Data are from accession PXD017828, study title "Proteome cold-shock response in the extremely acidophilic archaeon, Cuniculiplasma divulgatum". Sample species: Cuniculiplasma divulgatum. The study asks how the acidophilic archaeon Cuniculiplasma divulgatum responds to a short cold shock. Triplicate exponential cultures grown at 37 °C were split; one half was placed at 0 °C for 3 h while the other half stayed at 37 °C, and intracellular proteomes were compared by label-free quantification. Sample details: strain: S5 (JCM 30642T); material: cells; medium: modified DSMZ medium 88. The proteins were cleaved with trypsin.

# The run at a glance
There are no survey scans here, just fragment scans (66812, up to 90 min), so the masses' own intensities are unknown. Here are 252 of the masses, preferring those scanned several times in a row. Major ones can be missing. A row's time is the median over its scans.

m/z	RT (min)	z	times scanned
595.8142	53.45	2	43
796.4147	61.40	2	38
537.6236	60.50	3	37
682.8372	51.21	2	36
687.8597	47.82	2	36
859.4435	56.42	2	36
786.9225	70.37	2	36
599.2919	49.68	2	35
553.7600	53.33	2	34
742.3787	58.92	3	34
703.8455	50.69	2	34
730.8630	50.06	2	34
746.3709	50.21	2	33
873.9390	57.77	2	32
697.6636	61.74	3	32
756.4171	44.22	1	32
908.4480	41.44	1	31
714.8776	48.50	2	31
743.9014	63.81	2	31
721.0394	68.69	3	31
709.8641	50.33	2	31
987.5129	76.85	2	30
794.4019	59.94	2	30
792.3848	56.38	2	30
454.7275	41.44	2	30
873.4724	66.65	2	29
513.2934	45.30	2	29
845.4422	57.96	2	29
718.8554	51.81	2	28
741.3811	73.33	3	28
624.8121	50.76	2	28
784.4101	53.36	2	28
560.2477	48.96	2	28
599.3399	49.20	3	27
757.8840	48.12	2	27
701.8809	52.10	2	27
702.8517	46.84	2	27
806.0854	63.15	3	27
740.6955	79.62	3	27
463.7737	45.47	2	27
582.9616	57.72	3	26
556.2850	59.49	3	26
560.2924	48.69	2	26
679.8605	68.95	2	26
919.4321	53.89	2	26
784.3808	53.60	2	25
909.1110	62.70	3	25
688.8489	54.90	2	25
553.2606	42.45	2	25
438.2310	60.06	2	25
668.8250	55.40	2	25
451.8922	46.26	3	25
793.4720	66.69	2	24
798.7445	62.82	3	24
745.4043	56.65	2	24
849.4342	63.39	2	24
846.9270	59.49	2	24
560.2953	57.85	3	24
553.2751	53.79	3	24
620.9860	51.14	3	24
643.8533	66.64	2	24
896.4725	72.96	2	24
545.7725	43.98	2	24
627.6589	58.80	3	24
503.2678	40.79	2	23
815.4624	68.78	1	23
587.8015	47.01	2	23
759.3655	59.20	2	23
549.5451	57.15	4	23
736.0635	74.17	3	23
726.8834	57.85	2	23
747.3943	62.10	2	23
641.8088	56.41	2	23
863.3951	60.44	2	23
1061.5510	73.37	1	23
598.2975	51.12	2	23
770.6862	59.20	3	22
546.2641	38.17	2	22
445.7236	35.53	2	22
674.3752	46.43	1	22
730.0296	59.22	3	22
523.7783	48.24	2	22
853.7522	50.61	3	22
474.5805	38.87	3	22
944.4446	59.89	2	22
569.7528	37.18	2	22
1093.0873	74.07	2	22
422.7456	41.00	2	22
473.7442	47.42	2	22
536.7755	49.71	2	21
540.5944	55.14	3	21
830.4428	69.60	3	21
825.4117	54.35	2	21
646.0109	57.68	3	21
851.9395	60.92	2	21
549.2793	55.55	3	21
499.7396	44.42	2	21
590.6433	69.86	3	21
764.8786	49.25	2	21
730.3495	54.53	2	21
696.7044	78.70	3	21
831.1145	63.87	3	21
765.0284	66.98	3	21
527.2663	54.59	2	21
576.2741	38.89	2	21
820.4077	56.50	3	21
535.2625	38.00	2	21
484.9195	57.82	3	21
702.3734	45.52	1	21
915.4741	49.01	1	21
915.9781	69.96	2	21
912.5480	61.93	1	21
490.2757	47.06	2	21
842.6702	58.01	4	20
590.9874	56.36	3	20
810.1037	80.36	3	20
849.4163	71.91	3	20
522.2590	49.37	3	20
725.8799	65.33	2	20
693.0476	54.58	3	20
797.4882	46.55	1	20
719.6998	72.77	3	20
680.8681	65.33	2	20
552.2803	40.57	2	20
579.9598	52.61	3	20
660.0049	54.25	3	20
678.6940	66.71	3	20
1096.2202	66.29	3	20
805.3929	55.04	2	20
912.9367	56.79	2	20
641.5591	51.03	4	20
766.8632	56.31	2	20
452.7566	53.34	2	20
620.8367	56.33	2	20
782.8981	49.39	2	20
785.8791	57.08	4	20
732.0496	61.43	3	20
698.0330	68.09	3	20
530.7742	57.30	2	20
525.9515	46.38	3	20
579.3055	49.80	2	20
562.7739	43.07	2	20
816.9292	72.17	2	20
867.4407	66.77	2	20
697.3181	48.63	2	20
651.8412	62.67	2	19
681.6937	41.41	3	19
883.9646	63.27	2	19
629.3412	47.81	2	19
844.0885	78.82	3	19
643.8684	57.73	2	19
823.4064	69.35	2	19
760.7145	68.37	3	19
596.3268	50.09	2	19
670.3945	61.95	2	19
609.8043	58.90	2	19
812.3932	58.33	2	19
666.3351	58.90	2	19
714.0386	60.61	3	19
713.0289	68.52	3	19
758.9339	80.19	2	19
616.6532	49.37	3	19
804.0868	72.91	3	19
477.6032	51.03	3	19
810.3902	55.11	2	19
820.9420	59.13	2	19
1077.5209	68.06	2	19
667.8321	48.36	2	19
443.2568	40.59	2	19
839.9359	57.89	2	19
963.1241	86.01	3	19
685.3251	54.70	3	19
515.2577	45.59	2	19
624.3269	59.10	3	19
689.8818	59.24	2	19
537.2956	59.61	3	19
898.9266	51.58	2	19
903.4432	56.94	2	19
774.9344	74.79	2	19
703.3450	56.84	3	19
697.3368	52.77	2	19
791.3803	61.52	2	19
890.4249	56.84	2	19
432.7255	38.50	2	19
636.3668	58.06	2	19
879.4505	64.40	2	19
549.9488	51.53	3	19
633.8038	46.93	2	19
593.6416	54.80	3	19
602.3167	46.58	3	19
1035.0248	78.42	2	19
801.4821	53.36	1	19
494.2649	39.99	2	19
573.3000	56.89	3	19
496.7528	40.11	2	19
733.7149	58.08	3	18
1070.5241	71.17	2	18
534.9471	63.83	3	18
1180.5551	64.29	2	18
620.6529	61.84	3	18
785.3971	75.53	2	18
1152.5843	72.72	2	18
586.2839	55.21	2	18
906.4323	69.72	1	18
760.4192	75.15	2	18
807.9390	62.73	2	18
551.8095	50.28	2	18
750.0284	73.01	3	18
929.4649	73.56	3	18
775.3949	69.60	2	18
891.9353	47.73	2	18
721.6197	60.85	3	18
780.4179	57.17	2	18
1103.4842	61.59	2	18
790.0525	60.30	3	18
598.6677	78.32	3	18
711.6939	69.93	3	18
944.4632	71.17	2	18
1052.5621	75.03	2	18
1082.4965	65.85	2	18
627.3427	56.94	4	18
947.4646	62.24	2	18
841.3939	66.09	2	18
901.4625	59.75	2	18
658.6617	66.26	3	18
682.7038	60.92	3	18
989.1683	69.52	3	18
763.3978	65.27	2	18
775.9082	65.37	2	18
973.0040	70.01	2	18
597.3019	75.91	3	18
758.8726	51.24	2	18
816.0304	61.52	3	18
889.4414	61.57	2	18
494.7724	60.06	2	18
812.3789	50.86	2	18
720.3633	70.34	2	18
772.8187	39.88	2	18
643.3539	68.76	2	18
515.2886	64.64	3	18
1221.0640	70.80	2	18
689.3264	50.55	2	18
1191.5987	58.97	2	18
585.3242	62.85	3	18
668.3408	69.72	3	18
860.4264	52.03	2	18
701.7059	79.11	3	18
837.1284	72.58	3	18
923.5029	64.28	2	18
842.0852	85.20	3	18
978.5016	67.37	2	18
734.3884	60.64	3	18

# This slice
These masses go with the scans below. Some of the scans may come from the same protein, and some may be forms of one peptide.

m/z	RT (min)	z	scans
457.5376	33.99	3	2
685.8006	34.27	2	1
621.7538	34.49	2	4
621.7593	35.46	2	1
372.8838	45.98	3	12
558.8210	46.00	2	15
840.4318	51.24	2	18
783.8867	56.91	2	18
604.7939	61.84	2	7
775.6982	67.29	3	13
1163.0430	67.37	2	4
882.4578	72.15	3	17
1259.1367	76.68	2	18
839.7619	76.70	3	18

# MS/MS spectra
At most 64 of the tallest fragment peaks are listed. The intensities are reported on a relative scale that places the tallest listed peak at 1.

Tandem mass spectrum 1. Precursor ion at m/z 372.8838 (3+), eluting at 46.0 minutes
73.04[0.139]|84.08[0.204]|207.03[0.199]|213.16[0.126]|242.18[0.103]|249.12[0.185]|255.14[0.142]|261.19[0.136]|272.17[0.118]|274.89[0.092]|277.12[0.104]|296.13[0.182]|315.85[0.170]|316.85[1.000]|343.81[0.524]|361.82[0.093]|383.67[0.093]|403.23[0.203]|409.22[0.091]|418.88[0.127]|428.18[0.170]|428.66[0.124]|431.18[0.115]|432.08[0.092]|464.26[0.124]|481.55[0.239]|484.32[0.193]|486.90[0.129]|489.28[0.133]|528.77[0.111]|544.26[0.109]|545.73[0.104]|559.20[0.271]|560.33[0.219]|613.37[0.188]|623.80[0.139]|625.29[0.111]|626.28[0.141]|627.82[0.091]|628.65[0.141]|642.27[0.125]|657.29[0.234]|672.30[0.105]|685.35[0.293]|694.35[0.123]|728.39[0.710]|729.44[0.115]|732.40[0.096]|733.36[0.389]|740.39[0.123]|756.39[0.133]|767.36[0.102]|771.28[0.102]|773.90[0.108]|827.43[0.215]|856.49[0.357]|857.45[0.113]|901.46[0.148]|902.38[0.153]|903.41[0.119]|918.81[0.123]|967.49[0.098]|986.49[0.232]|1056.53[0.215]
Candidates, best first:
1) FLKDEVIPR (fairly high, 90%)
Assigned peaks:
484.32,y4
613.37,y5
728.39,y6
856.49,y7
732.40,b6
255.14,y2-NH3

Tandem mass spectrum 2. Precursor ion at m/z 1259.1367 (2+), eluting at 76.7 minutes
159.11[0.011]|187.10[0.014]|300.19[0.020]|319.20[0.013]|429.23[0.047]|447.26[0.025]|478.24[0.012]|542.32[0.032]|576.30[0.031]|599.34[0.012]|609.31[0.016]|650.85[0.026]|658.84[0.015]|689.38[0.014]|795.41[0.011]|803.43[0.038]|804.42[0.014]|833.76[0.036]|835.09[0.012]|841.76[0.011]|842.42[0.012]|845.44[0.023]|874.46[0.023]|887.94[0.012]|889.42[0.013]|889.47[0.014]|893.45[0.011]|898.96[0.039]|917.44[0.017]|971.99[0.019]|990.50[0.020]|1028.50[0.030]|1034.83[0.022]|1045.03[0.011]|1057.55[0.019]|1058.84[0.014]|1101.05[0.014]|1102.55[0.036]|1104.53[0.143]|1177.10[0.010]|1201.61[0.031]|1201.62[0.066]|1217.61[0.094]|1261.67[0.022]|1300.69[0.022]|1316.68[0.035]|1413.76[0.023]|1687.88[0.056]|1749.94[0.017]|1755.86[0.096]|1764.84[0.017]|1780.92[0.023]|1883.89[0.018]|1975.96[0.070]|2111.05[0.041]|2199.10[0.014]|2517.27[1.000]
Candidates, best first:
1) SVLELGGSDPFVVLDDANLEQTAK (high, 99%)
Assigned peaks:
319.20,y3
447.26,y4
576.30,y5
689.38,y6
803.43,y7
874.46,y8
1104.53,y10
1217.61,y11
1316.68,y12
658.84,y12^2+
887.94,y16^2+
1975.96,y19
1045.03,y20^2+
187.10,b2
300.19,b3
429.23,b4
542.32,b5
599.34,b6
1102.55,b11
1201.61,b12
1300.69,b13
1413.76,b14
2199.10,b21
1101.05,y21-NH3^2+
2517.27,p

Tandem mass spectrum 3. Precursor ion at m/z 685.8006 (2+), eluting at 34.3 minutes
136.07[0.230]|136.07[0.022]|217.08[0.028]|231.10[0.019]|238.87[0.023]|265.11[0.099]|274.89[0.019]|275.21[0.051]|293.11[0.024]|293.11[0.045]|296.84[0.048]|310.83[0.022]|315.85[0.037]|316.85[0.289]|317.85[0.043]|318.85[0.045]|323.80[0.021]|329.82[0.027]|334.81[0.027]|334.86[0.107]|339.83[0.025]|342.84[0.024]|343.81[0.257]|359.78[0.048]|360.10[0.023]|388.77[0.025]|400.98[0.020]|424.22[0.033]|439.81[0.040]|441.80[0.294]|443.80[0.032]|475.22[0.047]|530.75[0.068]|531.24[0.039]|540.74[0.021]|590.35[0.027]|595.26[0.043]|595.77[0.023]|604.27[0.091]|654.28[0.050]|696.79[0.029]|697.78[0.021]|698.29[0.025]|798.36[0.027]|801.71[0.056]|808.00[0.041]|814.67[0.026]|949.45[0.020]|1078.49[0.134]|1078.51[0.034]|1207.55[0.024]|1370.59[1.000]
Candidates, best first:
1) YEEDDEDTVKK (high, 99%)
Assigned peaks:
275.21,y2
590.35,y5
949.45,y8
475.22,y8^2+
1078.49,y9
1207.55,y10
604.27,y10^2+
293.11,b2
530.75,y9-H2O^2+
531.24,y9-NH3^2+
595.26,y10-H2O^2+
265.11,a2
1370.59,p
136.07,imm. Y

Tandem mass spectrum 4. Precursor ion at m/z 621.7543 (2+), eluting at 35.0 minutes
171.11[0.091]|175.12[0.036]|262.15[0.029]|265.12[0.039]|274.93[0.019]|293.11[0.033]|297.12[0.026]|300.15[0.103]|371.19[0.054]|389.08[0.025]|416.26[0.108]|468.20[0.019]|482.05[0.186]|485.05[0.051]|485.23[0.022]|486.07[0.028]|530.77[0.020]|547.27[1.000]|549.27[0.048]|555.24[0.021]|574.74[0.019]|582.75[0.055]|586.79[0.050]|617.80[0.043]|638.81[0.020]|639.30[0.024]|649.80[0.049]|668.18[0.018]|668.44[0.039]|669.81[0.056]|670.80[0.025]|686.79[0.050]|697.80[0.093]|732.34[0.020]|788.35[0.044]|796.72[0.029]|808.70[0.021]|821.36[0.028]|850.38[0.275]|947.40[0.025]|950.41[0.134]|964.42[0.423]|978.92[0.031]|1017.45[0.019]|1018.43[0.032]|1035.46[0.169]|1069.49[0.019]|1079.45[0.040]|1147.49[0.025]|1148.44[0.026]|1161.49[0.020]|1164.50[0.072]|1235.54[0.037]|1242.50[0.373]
Against scan 3, the neutral mass is about 128.09 Da lighter. Shared peaks include that scan's b2. Shifted by that mass: that scan's y8 to 821.36 (y7 here), y9 to 950.41 (y8 here), y10 to 1079.45 (y9 here).
Candidates, best first:
1) YEEDDEDTVK (fairly high, 90%)
Assigned peaks:
821.36,y7
950.41,y8
1079.45,y9
293.11,b2
265.12,a2
1242.50,p

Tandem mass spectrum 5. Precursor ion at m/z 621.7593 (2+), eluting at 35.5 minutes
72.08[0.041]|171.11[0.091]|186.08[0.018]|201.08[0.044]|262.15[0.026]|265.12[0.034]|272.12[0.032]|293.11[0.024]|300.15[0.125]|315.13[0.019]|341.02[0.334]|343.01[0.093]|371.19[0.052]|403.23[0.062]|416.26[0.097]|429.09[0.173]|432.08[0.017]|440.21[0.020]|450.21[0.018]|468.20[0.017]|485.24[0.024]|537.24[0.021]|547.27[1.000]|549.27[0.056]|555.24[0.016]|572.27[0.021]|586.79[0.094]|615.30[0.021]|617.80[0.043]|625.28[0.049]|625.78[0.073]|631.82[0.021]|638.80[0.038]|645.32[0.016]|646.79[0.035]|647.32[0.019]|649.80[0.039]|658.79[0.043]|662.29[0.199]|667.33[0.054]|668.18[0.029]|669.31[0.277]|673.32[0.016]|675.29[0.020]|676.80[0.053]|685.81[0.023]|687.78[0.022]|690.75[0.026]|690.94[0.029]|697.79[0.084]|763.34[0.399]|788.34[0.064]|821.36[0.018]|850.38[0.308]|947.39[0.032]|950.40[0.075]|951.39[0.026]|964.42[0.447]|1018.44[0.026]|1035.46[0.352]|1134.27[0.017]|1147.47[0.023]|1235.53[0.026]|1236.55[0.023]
Same precursor as scan 4. Shared peaks include scan 4's b2, y7 and y8.
Candidates, best first:
1) YEEDDEDTVK (low, 60%)
2) something unlisted (low, 40%)
Assigned peaks:
821.36,y7
950.40,y8
293.11,b2
265.12,a2

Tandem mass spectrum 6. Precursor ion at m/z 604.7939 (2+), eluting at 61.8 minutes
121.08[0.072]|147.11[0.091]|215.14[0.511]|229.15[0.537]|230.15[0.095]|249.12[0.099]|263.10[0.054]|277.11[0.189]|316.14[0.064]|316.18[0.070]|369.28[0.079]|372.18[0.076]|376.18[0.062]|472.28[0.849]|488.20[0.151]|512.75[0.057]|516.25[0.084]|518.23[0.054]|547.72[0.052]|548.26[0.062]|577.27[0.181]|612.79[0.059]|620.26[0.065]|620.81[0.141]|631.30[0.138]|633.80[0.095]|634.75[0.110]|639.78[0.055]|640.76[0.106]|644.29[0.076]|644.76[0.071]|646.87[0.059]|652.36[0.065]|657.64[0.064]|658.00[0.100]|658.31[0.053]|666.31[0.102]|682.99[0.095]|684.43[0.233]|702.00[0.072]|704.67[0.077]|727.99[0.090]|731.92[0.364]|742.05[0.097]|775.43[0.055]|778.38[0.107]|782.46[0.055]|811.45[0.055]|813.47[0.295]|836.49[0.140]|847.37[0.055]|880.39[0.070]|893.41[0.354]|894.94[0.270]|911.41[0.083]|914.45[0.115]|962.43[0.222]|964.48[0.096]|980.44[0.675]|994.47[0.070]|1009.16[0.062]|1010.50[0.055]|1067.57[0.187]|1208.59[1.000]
Candidates, best first:
1) KMEEIFDSPL (high, 98%)
Assigned peaks:
229.15,y2
316.18,y3
518.23,b4
631.30,b5
778.38,b6
893.41,b7
980.44,b8
962.43,b8-H2O
1208.59,p
230.15,y2 13C

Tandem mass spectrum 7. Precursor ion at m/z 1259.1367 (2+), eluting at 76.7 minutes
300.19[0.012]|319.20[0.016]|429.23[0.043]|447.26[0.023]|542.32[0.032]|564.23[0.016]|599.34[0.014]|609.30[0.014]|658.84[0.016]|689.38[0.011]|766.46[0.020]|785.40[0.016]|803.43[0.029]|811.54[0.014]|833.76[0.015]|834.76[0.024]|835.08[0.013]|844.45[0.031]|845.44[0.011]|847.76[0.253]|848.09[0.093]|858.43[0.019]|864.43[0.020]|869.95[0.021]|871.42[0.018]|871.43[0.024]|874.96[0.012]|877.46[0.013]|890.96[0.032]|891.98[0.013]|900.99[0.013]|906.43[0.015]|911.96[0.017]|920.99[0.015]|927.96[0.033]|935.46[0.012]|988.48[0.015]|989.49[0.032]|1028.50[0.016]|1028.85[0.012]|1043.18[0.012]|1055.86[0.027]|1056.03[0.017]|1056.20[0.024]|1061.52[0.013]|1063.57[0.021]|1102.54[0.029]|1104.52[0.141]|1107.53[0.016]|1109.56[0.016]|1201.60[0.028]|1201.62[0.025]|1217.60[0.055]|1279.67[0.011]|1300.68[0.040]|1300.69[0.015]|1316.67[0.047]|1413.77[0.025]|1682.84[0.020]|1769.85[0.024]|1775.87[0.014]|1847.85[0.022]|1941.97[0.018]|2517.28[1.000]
Same precursor as scan 2 and at about the same time. Recurring here: that scan's y3, y4, y6, y7, y10, y11, y12 and y12^2+.
Candidates, best first:
1) SVLELGGSDPFVVLDDANLEQTAK (high, 99%)
Assigned peaks:
319.20,y3
447.26,y4
689.38,y6
803.43,y7
989.49,y9
1104.52,y10
1217.60,y11
1316.67,y12
658.84,y12^2+
988.48,y19^2+
1109.56,y21^2+
300.19,b3
429.23,b4
542.32,b5
599.34,b6
858.43,b9
1102.54,b11
1201.60,b12
1300.68,b13
1413.77,b14
1941.97,b19
2517.28,p

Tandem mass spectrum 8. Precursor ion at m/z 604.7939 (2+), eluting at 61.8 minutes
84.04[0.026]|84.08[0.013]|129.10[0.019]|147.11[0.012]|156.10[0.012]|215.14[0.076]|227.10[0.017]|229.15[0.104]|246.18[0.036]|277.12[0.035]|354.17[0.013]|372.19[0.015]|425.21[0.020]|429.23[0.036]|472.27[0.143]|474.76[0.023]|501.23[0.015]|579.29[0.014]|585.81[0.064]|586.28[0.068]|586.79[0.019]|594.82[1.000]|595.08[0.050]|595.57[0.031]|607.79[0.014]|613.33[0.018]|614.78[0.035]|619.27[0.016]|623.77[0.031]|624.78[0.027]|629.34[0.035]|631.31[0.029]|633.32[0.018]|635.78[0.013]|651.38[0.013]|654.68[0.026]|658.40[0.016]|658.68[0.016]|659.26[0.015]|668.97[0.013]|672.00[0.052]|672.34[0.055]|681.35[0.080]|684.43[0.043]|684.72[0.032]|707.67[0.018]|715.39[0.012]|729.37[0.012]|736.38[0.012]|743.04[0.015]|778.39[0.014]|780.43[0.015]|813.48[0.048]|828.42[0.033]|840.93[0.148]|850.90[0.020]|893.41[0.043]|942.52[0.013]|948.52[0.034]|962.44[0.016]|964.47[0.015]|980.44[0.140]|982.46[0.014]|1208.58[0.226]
The same precursor as scan 6 and at about the same time. The peaks in common include scan 6's b5, b6, b7, b8 and y2.
Candidates, best first:
1) KMEEIFDSPL (low, 55%)
2) something unlisted (low, 45%)
Assigned peaks:
229.15,y2
631.31,b5
778.39,b6
893.41,b7
980.44,b8
962.44,b8-H2O
1208.58,p

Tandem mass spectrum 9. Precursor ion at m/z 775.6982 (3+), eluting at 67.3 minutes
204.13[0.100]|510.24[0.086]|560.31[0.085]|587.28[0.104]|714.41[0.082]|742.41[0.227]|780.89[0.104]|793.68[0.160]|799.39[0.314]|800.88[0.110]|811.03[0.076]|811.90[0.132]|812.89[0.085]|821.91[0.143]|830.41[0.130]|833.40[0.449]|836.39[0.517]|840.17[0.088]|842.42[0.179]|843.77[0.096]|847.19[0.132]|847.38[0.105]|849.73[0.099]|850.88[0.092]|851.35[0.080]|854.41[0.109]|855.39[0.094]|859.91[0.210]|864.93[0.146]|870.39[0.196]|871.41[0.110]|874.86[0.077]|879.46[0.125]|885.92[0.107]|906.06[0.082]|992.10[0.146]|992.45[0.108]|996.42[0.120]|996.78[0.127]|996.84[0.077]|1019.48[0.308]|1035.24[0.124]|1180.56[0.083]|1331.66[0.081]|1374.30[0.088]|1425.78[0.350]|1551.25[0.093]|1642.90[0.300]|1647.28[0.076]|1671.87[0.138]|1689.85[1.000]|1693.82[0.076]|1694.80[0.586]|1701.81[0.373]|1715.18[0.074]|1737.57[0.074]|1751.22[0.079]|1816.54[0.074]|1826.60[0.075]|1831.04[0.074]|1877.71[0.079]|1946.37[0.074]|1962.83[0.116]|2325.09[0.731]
Candidates, best first:
1) IC(cam)NETGFGLGASVWGSVDQAEK (low, 60%)
2) something unlisted (low, 40%)
Assigned peaks:
833.40,y8
1019.48,y9
510.24,y9^2+
854.41,y17^2+
992.45,b9

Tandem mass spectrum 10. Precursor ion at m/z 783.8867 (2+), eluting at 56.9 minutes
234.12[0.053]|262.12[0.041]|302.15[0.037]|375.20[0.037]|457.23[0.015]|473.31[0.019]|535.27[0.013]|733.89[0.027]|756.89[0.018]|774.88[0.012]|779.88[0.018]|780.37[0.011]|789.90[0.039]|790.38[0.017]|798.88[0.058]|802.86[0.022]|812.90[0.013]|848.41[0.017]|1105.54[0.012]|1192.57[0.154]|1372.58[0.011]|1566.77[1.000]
Candidates, best first:
1) NFLSDNVIETEASK (fairly high, 90%)
Assigned peaks:
535.27,y5
1105.54,y10
1192.57,y11
262.12,b2
375.20,b3
790.38,b7
234.12,a2
774.88,p-H2O^2+
1566.77,p

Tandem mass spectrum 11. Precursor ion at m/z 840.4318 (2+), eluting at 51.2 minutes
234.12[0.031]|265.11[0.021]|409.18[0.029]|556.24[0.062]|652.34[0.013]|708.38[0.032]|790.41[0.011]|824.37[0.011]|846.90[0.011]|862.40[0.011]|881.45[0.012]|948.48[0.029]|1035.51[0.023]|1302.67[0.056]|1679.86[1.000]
Candidates, best first:
1) TYIGPLSSASQAETVR (fairly high, 90%)
Assigned peaks:
790.41,y7
948.48,y9
1035.51,y10
1302.67,y13
708.38,y14^2+
265.11,b2
1679.86,p

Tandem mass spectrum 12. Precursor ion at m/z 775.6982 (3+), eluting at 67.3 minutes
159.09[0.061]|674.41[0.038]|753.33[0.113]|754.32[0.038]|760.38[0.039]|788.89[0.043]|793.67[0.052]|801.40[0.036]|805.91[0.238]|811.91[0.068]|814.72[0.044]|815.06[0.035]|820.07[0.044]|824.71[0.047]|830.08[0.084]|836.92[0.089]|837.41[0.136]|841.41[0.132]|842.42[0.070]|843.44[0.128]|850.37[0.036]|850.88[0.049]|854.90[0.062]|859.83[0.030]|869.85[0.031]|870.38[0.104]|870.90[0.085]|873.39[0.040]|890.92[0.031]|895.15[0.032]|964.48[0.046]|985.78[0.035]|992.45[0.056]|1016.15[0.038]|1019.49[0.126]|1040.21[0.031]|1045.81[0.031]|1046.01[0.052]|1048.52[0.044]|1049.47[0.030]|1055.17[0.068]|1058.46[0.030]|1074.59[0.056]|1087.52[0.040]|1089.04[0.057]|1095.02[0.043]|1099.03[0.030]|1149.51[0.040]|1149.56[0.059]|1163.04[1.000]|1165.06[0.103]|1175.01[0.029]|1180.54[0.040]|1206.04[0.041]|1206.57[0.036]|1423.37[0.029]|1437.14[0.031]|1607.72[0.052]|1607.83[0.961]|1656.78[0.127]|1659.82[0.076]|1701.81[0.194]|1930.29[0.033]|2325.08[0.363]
Candidates, best first:
1) IC(cam)NETGFGLGASVWGSVDQAEK (low, 60%)
2) something unlisted (low, 40%)
Assigned peaks:
1019.49,y9
992.45,b9
1049.47,b10
1163.04,p^2+
2325.08,p

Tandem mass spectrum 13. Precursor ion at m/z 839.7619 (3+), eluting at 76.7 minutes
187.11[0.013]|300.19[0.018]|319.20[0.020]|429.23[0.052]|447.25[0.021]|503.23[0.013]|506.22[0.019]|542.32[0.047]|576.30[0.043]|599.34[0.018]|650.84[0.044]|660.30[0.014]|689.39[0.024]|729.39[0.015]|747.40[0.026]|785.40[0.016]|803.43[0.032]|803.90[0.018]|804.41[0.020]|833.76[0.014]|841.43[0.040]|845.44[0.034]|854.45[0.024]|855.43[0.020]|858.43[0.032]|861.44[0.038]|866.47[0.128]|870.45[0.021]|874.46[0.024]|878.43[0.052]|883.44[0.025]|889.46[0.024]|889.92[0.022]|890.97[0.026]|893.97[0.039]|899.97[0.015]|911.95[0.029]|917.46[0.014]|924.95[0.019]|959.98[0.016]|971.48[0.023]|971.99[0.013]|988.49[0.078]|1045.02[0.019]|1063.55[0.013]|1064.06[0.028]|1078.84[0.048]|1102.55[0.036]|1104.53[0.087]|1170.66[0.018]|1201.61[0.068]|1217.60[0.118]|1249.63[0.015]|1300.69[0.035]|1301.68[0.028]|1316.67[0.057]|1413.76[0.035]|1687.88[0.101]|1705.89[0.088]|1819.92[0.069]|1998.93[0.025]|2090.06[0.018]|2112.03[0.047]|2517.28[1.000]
The same neutral mass as scan 2, in a different charge state and at about the same time. Shared peaks include scan 2's y5, y6, y7, y8, y10, y11, y12 and y20^2+.
Candidates, best first:
1) SVLELGGSDPFVVLDDANLEQTAK (high, 99%)
Assigned peaks:
319.20,y3
447.25,y4
576.30,y5
689.39,y6
803.43,y7
874.46,y8
1104.53,y10
1217.60,y11
1316.67,y12
959.98,y18^2+
988.49,y19^2+
1045.02,y20^2+
187.11,b2
300.19,b3
429.23,b4
542.32,b5
599.34,b6
858.43,b9
1102.55,b11
1201.61,b12
1300.69,b13
1413.76,b14
971.48,y9-H2O
833.76,p-H2O^3+
2517.28,p

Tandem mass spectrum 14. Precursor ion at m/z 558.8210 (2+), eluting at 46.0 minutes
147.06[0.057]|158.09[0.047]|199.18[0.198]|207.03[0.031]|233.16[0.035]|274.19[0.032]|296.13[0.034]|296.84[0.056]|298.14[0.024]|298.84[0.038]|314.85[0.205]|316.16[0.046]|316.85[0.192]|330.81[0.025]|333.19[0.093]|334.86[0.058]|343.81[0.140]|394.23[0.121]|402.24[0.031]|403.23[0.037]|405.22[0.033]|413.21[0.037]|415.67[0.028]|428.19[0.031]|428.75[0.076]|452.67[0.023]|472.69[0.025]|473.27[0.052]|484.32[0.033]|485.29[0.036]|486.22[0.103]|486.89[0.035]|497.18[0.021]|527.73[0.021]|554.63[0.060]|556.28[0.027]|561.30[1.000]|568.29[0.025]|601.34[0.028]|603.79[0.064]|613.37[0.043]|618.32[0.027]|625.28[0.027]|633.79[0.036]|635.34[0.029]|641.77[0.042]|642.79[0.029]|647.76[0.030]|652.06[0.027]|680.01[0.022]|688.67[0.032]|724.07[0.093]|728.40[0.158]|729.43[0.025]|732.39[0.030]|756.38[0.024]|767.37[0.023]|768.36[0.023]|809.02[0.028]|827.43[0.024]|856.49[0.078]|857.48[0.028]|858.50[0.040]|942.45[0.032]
The same neutral mass as scan 1, at another charge and at about the same time. The peaks in common include scan 1's b6, y4, y5, y6 and y7.
Candidates, best first:
1) FLKDEVIPR (fairly high, 90%)
Assigned peaks:
484.32,y4
613.37,y5
728.40,y6
856.49,y7
428.75,y7^2+
485.29,y8^2+
732.39,b6
233.16,a2

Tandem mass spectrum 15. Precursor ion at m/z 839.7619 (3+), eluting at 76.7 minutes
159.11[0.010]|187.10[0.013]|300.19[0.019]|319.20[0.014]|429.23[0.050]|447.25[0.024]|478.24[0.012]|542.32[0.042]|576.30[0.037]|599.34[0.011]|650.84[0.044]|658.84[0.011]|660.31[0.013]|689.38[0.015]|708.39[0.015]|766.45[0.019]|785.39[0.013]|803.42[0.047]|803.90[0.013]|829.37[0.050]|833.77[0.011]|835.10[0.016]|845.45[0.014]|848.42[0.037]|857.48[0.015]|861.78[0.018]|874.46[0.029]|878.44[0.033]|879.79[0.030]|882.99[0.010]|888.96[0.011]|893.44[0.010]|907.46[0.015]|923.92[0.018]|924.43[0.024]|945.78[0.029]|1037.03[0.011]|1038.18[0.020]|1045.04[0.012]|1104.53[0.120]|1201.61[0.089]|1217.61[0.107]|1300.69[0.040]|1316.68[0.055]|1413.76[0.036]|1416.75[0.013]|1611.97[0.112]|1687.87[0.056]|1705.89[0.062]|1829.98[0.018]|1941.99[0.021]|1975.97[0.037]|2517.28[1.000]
Same precursor as scan 13 and at about the same time. Recurring here: that scan's y5, y6, y7, y8, y10, y11, y12 and y20^2+.
Candidates, best first:
1) SVLELGGSDPFVVLDDANLEQTAK (high, 99%)
Assigned peaks:
319.20,y3
447.25,y4
576.30,y5
689.38,y6
803.42,y7
874.46,y8
1104.53,y10
1217.61,y11
1316.68,y12
658.84,y12^2+
1975.97,y19
1045.04,y20^2+
187.10,b2
300.19,b3
429.23,b4
542.32,b5
599.34,b6
1201.61,b12
1300.69,b13
1413.76,b14
1941.99,b19
833.77,p-H2O^3+
2517.28,p

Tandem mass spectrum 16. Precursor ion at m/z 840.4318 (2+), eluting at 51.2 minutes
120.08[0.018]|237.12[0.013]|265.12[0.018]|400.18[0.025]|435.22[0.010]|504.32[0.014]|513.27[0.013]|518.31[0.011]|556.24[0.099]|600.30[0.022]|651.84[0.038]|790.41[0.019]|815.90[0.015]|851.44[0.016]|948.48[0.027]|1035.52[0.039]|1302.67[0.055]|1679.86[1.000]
The same precursor as scan 11 and at about the same time. Recurring here: scan 11's b2, y7, y9, y10 and y13.
Candidates, best first:
1) TYIGPLSSASQAETVR (fairly high, 90%)
Assigned peaks:
790.41,y7
948.48,y9
1035.52,y10
1302.67,y13
651.84,y13^2+
265.12,b2
435.22,b4
1679.86,p

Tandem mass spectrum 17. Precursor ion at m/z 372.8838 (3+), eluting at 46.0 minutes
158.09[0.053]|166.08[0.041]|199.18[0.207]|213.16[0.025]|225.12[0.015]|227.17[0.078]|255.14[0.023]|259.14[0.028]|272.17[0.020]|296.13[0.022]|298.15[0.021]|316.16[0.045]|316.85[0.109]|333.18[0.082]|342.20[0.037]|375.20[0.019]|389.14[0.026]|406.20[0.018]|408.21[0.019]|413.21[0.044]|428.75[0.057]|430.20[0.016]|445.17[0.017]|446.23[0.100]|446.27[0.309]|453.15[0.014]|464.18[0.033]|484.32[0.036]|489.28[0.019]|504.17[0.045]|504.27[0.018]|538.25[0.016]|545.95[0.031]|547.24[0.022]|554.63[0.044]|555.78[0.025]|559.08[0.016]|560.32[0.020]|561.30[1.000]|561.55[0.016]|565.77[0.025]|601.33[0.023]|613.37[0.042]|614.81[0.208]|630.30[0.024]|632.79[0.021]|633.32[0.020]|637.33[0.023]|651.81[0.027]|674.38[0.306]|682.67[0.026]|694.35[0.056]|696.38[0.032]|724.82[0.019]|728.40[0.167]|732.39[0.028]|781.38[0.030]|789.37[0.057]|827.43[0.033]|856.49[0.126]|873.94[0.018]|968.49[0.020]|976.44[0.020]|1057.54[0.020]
The same precursor as scan 1 and at about the same time. The peaks in common include scan 1's b6, y4, y5, y6 and y7.
Candidates, best first:
1) FLKDEVIPR (fairly high, 90%)
Assigned peaks:
272.17,y2
484.32,y4
613.37,y5
728.40,y6
856.49,y7
428.75,y7^2+
633.32,b5
732.39,b6
158.09,y1-NH3
255.14,y2-NH3

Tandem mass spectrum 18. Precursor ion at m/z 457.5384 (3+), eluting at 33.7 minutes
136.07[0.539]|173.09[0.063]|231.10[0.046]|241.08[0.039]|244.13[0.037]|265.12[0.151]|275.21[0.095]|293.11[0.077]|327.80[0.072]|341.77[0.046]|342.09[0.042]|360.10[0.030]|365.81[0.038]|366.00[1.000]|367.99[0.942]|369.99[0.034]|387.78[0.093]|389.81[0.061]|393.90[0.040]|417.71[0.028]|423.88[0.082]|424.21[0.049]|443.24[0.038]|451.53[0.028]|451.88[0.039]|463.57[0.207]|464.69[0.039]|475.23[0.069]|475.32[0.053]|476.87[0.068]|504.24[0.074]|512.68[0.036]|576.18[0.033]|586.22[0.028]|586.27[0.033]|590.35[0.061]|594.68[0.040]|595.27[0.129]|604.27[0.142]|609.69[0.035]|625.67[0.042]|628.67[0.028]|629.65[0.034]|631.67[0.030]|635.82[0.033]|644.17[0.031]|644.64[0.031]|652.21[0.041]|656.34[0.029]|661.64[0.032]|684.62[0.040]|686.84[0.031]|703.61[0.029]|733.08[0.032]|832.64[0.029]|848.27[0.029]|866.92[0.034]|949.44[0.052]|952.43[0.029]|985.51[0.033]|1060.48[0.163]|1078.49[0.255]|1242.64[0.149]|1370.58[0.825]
Same neutral mass as scan 3, in a different charge state. Recurring here: scan 3's b2, y2, y5, y8, y8^2+, y9 and y10^2+.
Candidates, best first:
1) YEEDDEDTVKK (high, 99%)
Assigned peaks:
275.21,y2
475.32,y4
590.35,y5
417.71,y7^2+
949.44,y8
475.23,y8^2+
1078.49,y9
604.27,y10^2+
293.11,b2
652.21,b5
1060.48,y9-H2O
595.27,y10-H2O^2+
265.12,a2
451.53,p-H2O^3+
1370.58,p

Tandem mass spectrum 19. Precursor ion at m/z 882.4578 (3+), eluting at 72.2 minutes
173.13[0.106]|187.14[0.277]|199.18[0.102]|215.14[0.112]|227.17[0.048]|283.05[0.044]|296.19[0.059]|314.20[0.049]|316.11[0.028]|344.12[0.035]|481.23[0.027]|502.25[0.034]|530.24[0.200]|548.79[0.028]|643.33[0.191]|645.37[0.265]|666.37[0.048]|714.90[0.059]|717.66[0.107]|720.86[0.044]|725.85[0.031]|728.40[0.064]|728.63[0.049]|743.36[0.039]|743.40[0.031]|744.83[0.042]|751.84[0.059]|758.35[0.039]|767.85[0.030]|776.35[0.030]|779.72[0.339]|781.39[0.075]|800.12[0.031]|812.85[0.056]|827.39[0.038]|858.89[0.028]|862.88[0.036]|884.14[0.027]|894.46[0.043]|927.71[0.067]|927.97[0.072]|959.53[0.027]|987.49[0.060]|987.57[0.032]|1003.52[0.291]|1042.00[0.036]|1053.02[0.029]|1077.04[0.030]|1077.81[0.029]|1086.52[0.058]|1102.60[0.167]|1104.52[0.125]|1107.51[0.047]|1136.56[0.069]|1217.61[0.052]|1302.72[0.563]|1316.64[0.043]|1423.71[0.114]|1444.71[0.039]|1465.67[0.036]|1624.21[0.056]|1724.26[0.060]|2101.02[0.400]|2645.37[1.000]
Compared with scan 13, this peptide measures about 128.09 Da heavier. Shared peaks include that scan's y10, y11 and y12.
Candidates, best first:
1) KSVLELGGSDPFVVLDDANLEQTAK (low, 60%)
2) something unlisted (low, 40%)
Assigned peaks:
1104.52,y10
1217.61,y11
1316.64,y12
714.90,b14^2+
1086.52,y10-H2O
2645.37,p

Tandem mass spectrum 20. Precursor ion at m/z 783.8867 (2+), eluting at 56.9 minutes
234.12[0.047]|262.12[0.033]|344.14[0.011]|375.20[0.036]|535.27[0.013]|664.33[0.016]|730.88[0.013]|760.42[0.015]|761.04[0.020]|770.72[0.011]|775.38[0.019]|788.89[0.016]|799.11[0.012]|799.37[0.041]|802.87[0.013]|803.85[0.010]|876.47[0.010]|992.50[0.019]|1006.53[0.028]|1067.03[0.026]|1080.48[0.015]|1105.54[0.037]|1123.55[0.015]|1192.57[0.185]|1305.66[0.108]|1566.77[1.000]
Same precursor as scan 10 and at about the same time. Shared peaks include scan 10's b2, b3, y5, y10 and y11.
Candidates, best first:
1) NFLSDNVIETEASK (fairly high, 90%)
Assigned peaks:
535.27,y5
664.33,y6
876.47,y8
1105.54,y10
1192.57,y11
1305.66,y12
262.12,b2
375.20,b3
234.12,a2
775.38,p-NH3^2+
1566.77,p

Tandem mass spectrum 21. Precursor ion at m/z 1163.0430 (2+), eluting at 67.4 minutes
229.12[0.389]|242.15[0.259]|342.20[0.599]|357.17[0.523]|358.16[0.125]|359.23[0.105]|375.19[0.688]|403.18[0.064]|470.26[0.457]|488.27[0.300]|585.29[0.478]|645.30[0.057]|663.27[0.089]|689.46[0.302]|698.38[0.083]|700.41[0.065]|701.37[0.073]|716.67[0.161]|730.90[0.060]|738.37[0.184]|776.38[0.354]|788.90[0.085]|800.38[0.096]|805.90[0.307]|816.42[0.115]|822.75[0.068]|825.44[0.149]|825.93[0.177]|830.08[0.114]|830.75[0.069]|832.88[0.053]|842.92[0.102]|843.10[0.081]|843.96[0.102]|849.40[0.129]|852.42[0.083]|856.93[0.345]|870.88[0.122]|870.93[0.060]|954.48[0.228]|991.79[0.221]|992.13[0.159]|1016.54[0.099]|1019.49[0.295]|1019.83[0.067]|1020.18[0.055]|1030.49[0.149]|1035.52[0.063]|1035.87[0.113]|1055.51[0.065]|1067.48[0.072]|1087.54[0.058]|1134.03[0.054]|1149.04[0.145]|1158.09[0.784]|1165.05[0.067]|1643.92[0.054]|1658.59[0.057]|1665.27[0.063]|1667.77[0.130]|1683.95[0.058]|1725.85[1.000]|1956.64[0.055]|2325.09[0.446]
Candidates, best first:
1) IC(cam)NETGFGLGASVWGSVDQAEK (low, 60%)
2) something unlisted (low, 40%)
Assigned peaks:
776.38,y7
1019.49,y9
2325.09,p

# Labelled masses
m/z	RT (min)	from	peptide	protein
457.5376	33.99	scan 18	YEEDDEDTVKK	NAD-dependent aldehyde dehydrogenase (A0A1N5SVW1)
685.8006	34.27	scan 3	YEEDDEDTVKK	NAD-dependent aldehyde dehydrogenase (A0A1N5SVW1)
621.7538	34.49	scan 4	YEEDDEDTVK	NAD-dependent aldehyde dehydrogenase (A0A1N5SVW1)
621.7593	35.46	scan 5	YEEDDEDTVK (uncertain)	NAD-dependent aldehyde dehydrogenase (A0A1N5SVW1), if the peptide is right
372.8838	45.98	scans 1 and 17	FLKDEVIPR	NAD-dependent aldehyde dehydrogenase (A0A1N5SVW1)
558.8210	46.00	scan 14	FLKDEVIPR	NAD-dependent aldehyde dehydrogenase (A0A1N5SVW1)
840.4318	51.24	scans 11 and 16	TYIGPLSSASQAETVR	NAD-dependent aldehyde dehydrogenase (A0A1N5SVW1)
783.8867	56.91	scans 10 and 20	NFLSDNVIETEASK	NAD-dependent aldehyde dehydrogenase (A0A1N5SVW1)
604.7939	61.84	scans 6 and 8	KMEEIFDSPL	NAD-dependent aldehyde dehydrogenase (A0A1N5SVW1)
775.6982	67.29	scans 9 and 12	IC(cam)NETGFGLGASVWGSVDQAEK (uncertain)	NAD-dependent aldehyde dehydrogenase (A0A1N5SVW1), if the peptide is right
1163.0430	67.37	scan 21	IC(cam)NETGFGLGASVWGSVDQAEK (uncertain)	NAD-dependent aldehyde dehydrogenase (A0A1N5SVW1), if the peptide is right
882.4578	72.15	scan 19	KSVLELGGSDPFVVLDDANLEQTAK (uncertain)	NAD-dependent aldehyde dehydrogenase (A0A1N5SVW1), if the peptide is right
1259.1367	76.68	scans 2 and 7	SVLELGGSDPFVVLDDANLEQTAK	NAD-dependent aldehyde dehydrogenase (A0A1N5SVW1)
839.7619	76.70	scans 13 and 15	SVLELGGSDPFVVLDDANLEQTAK	NAD-dependent aldehyde dehydrogenase (A0A1N5SVW1)

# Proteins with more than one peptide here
- Scans 1, 2, 3, 4, 6, 7, 10, 11, 13, 14, 15, 16, 17, 18 and 20: 7 peptides of NAD-dependent aldehyde dehydrogenase (CSP5_0374, A0A1N5SVW1). These scans cover residues 17-27, 49-57, 100-113, 165-174, 218-241 and 292-307 of its 441 residues. Scans 5, 8, 9, 12, 19 and 21 may belong here too.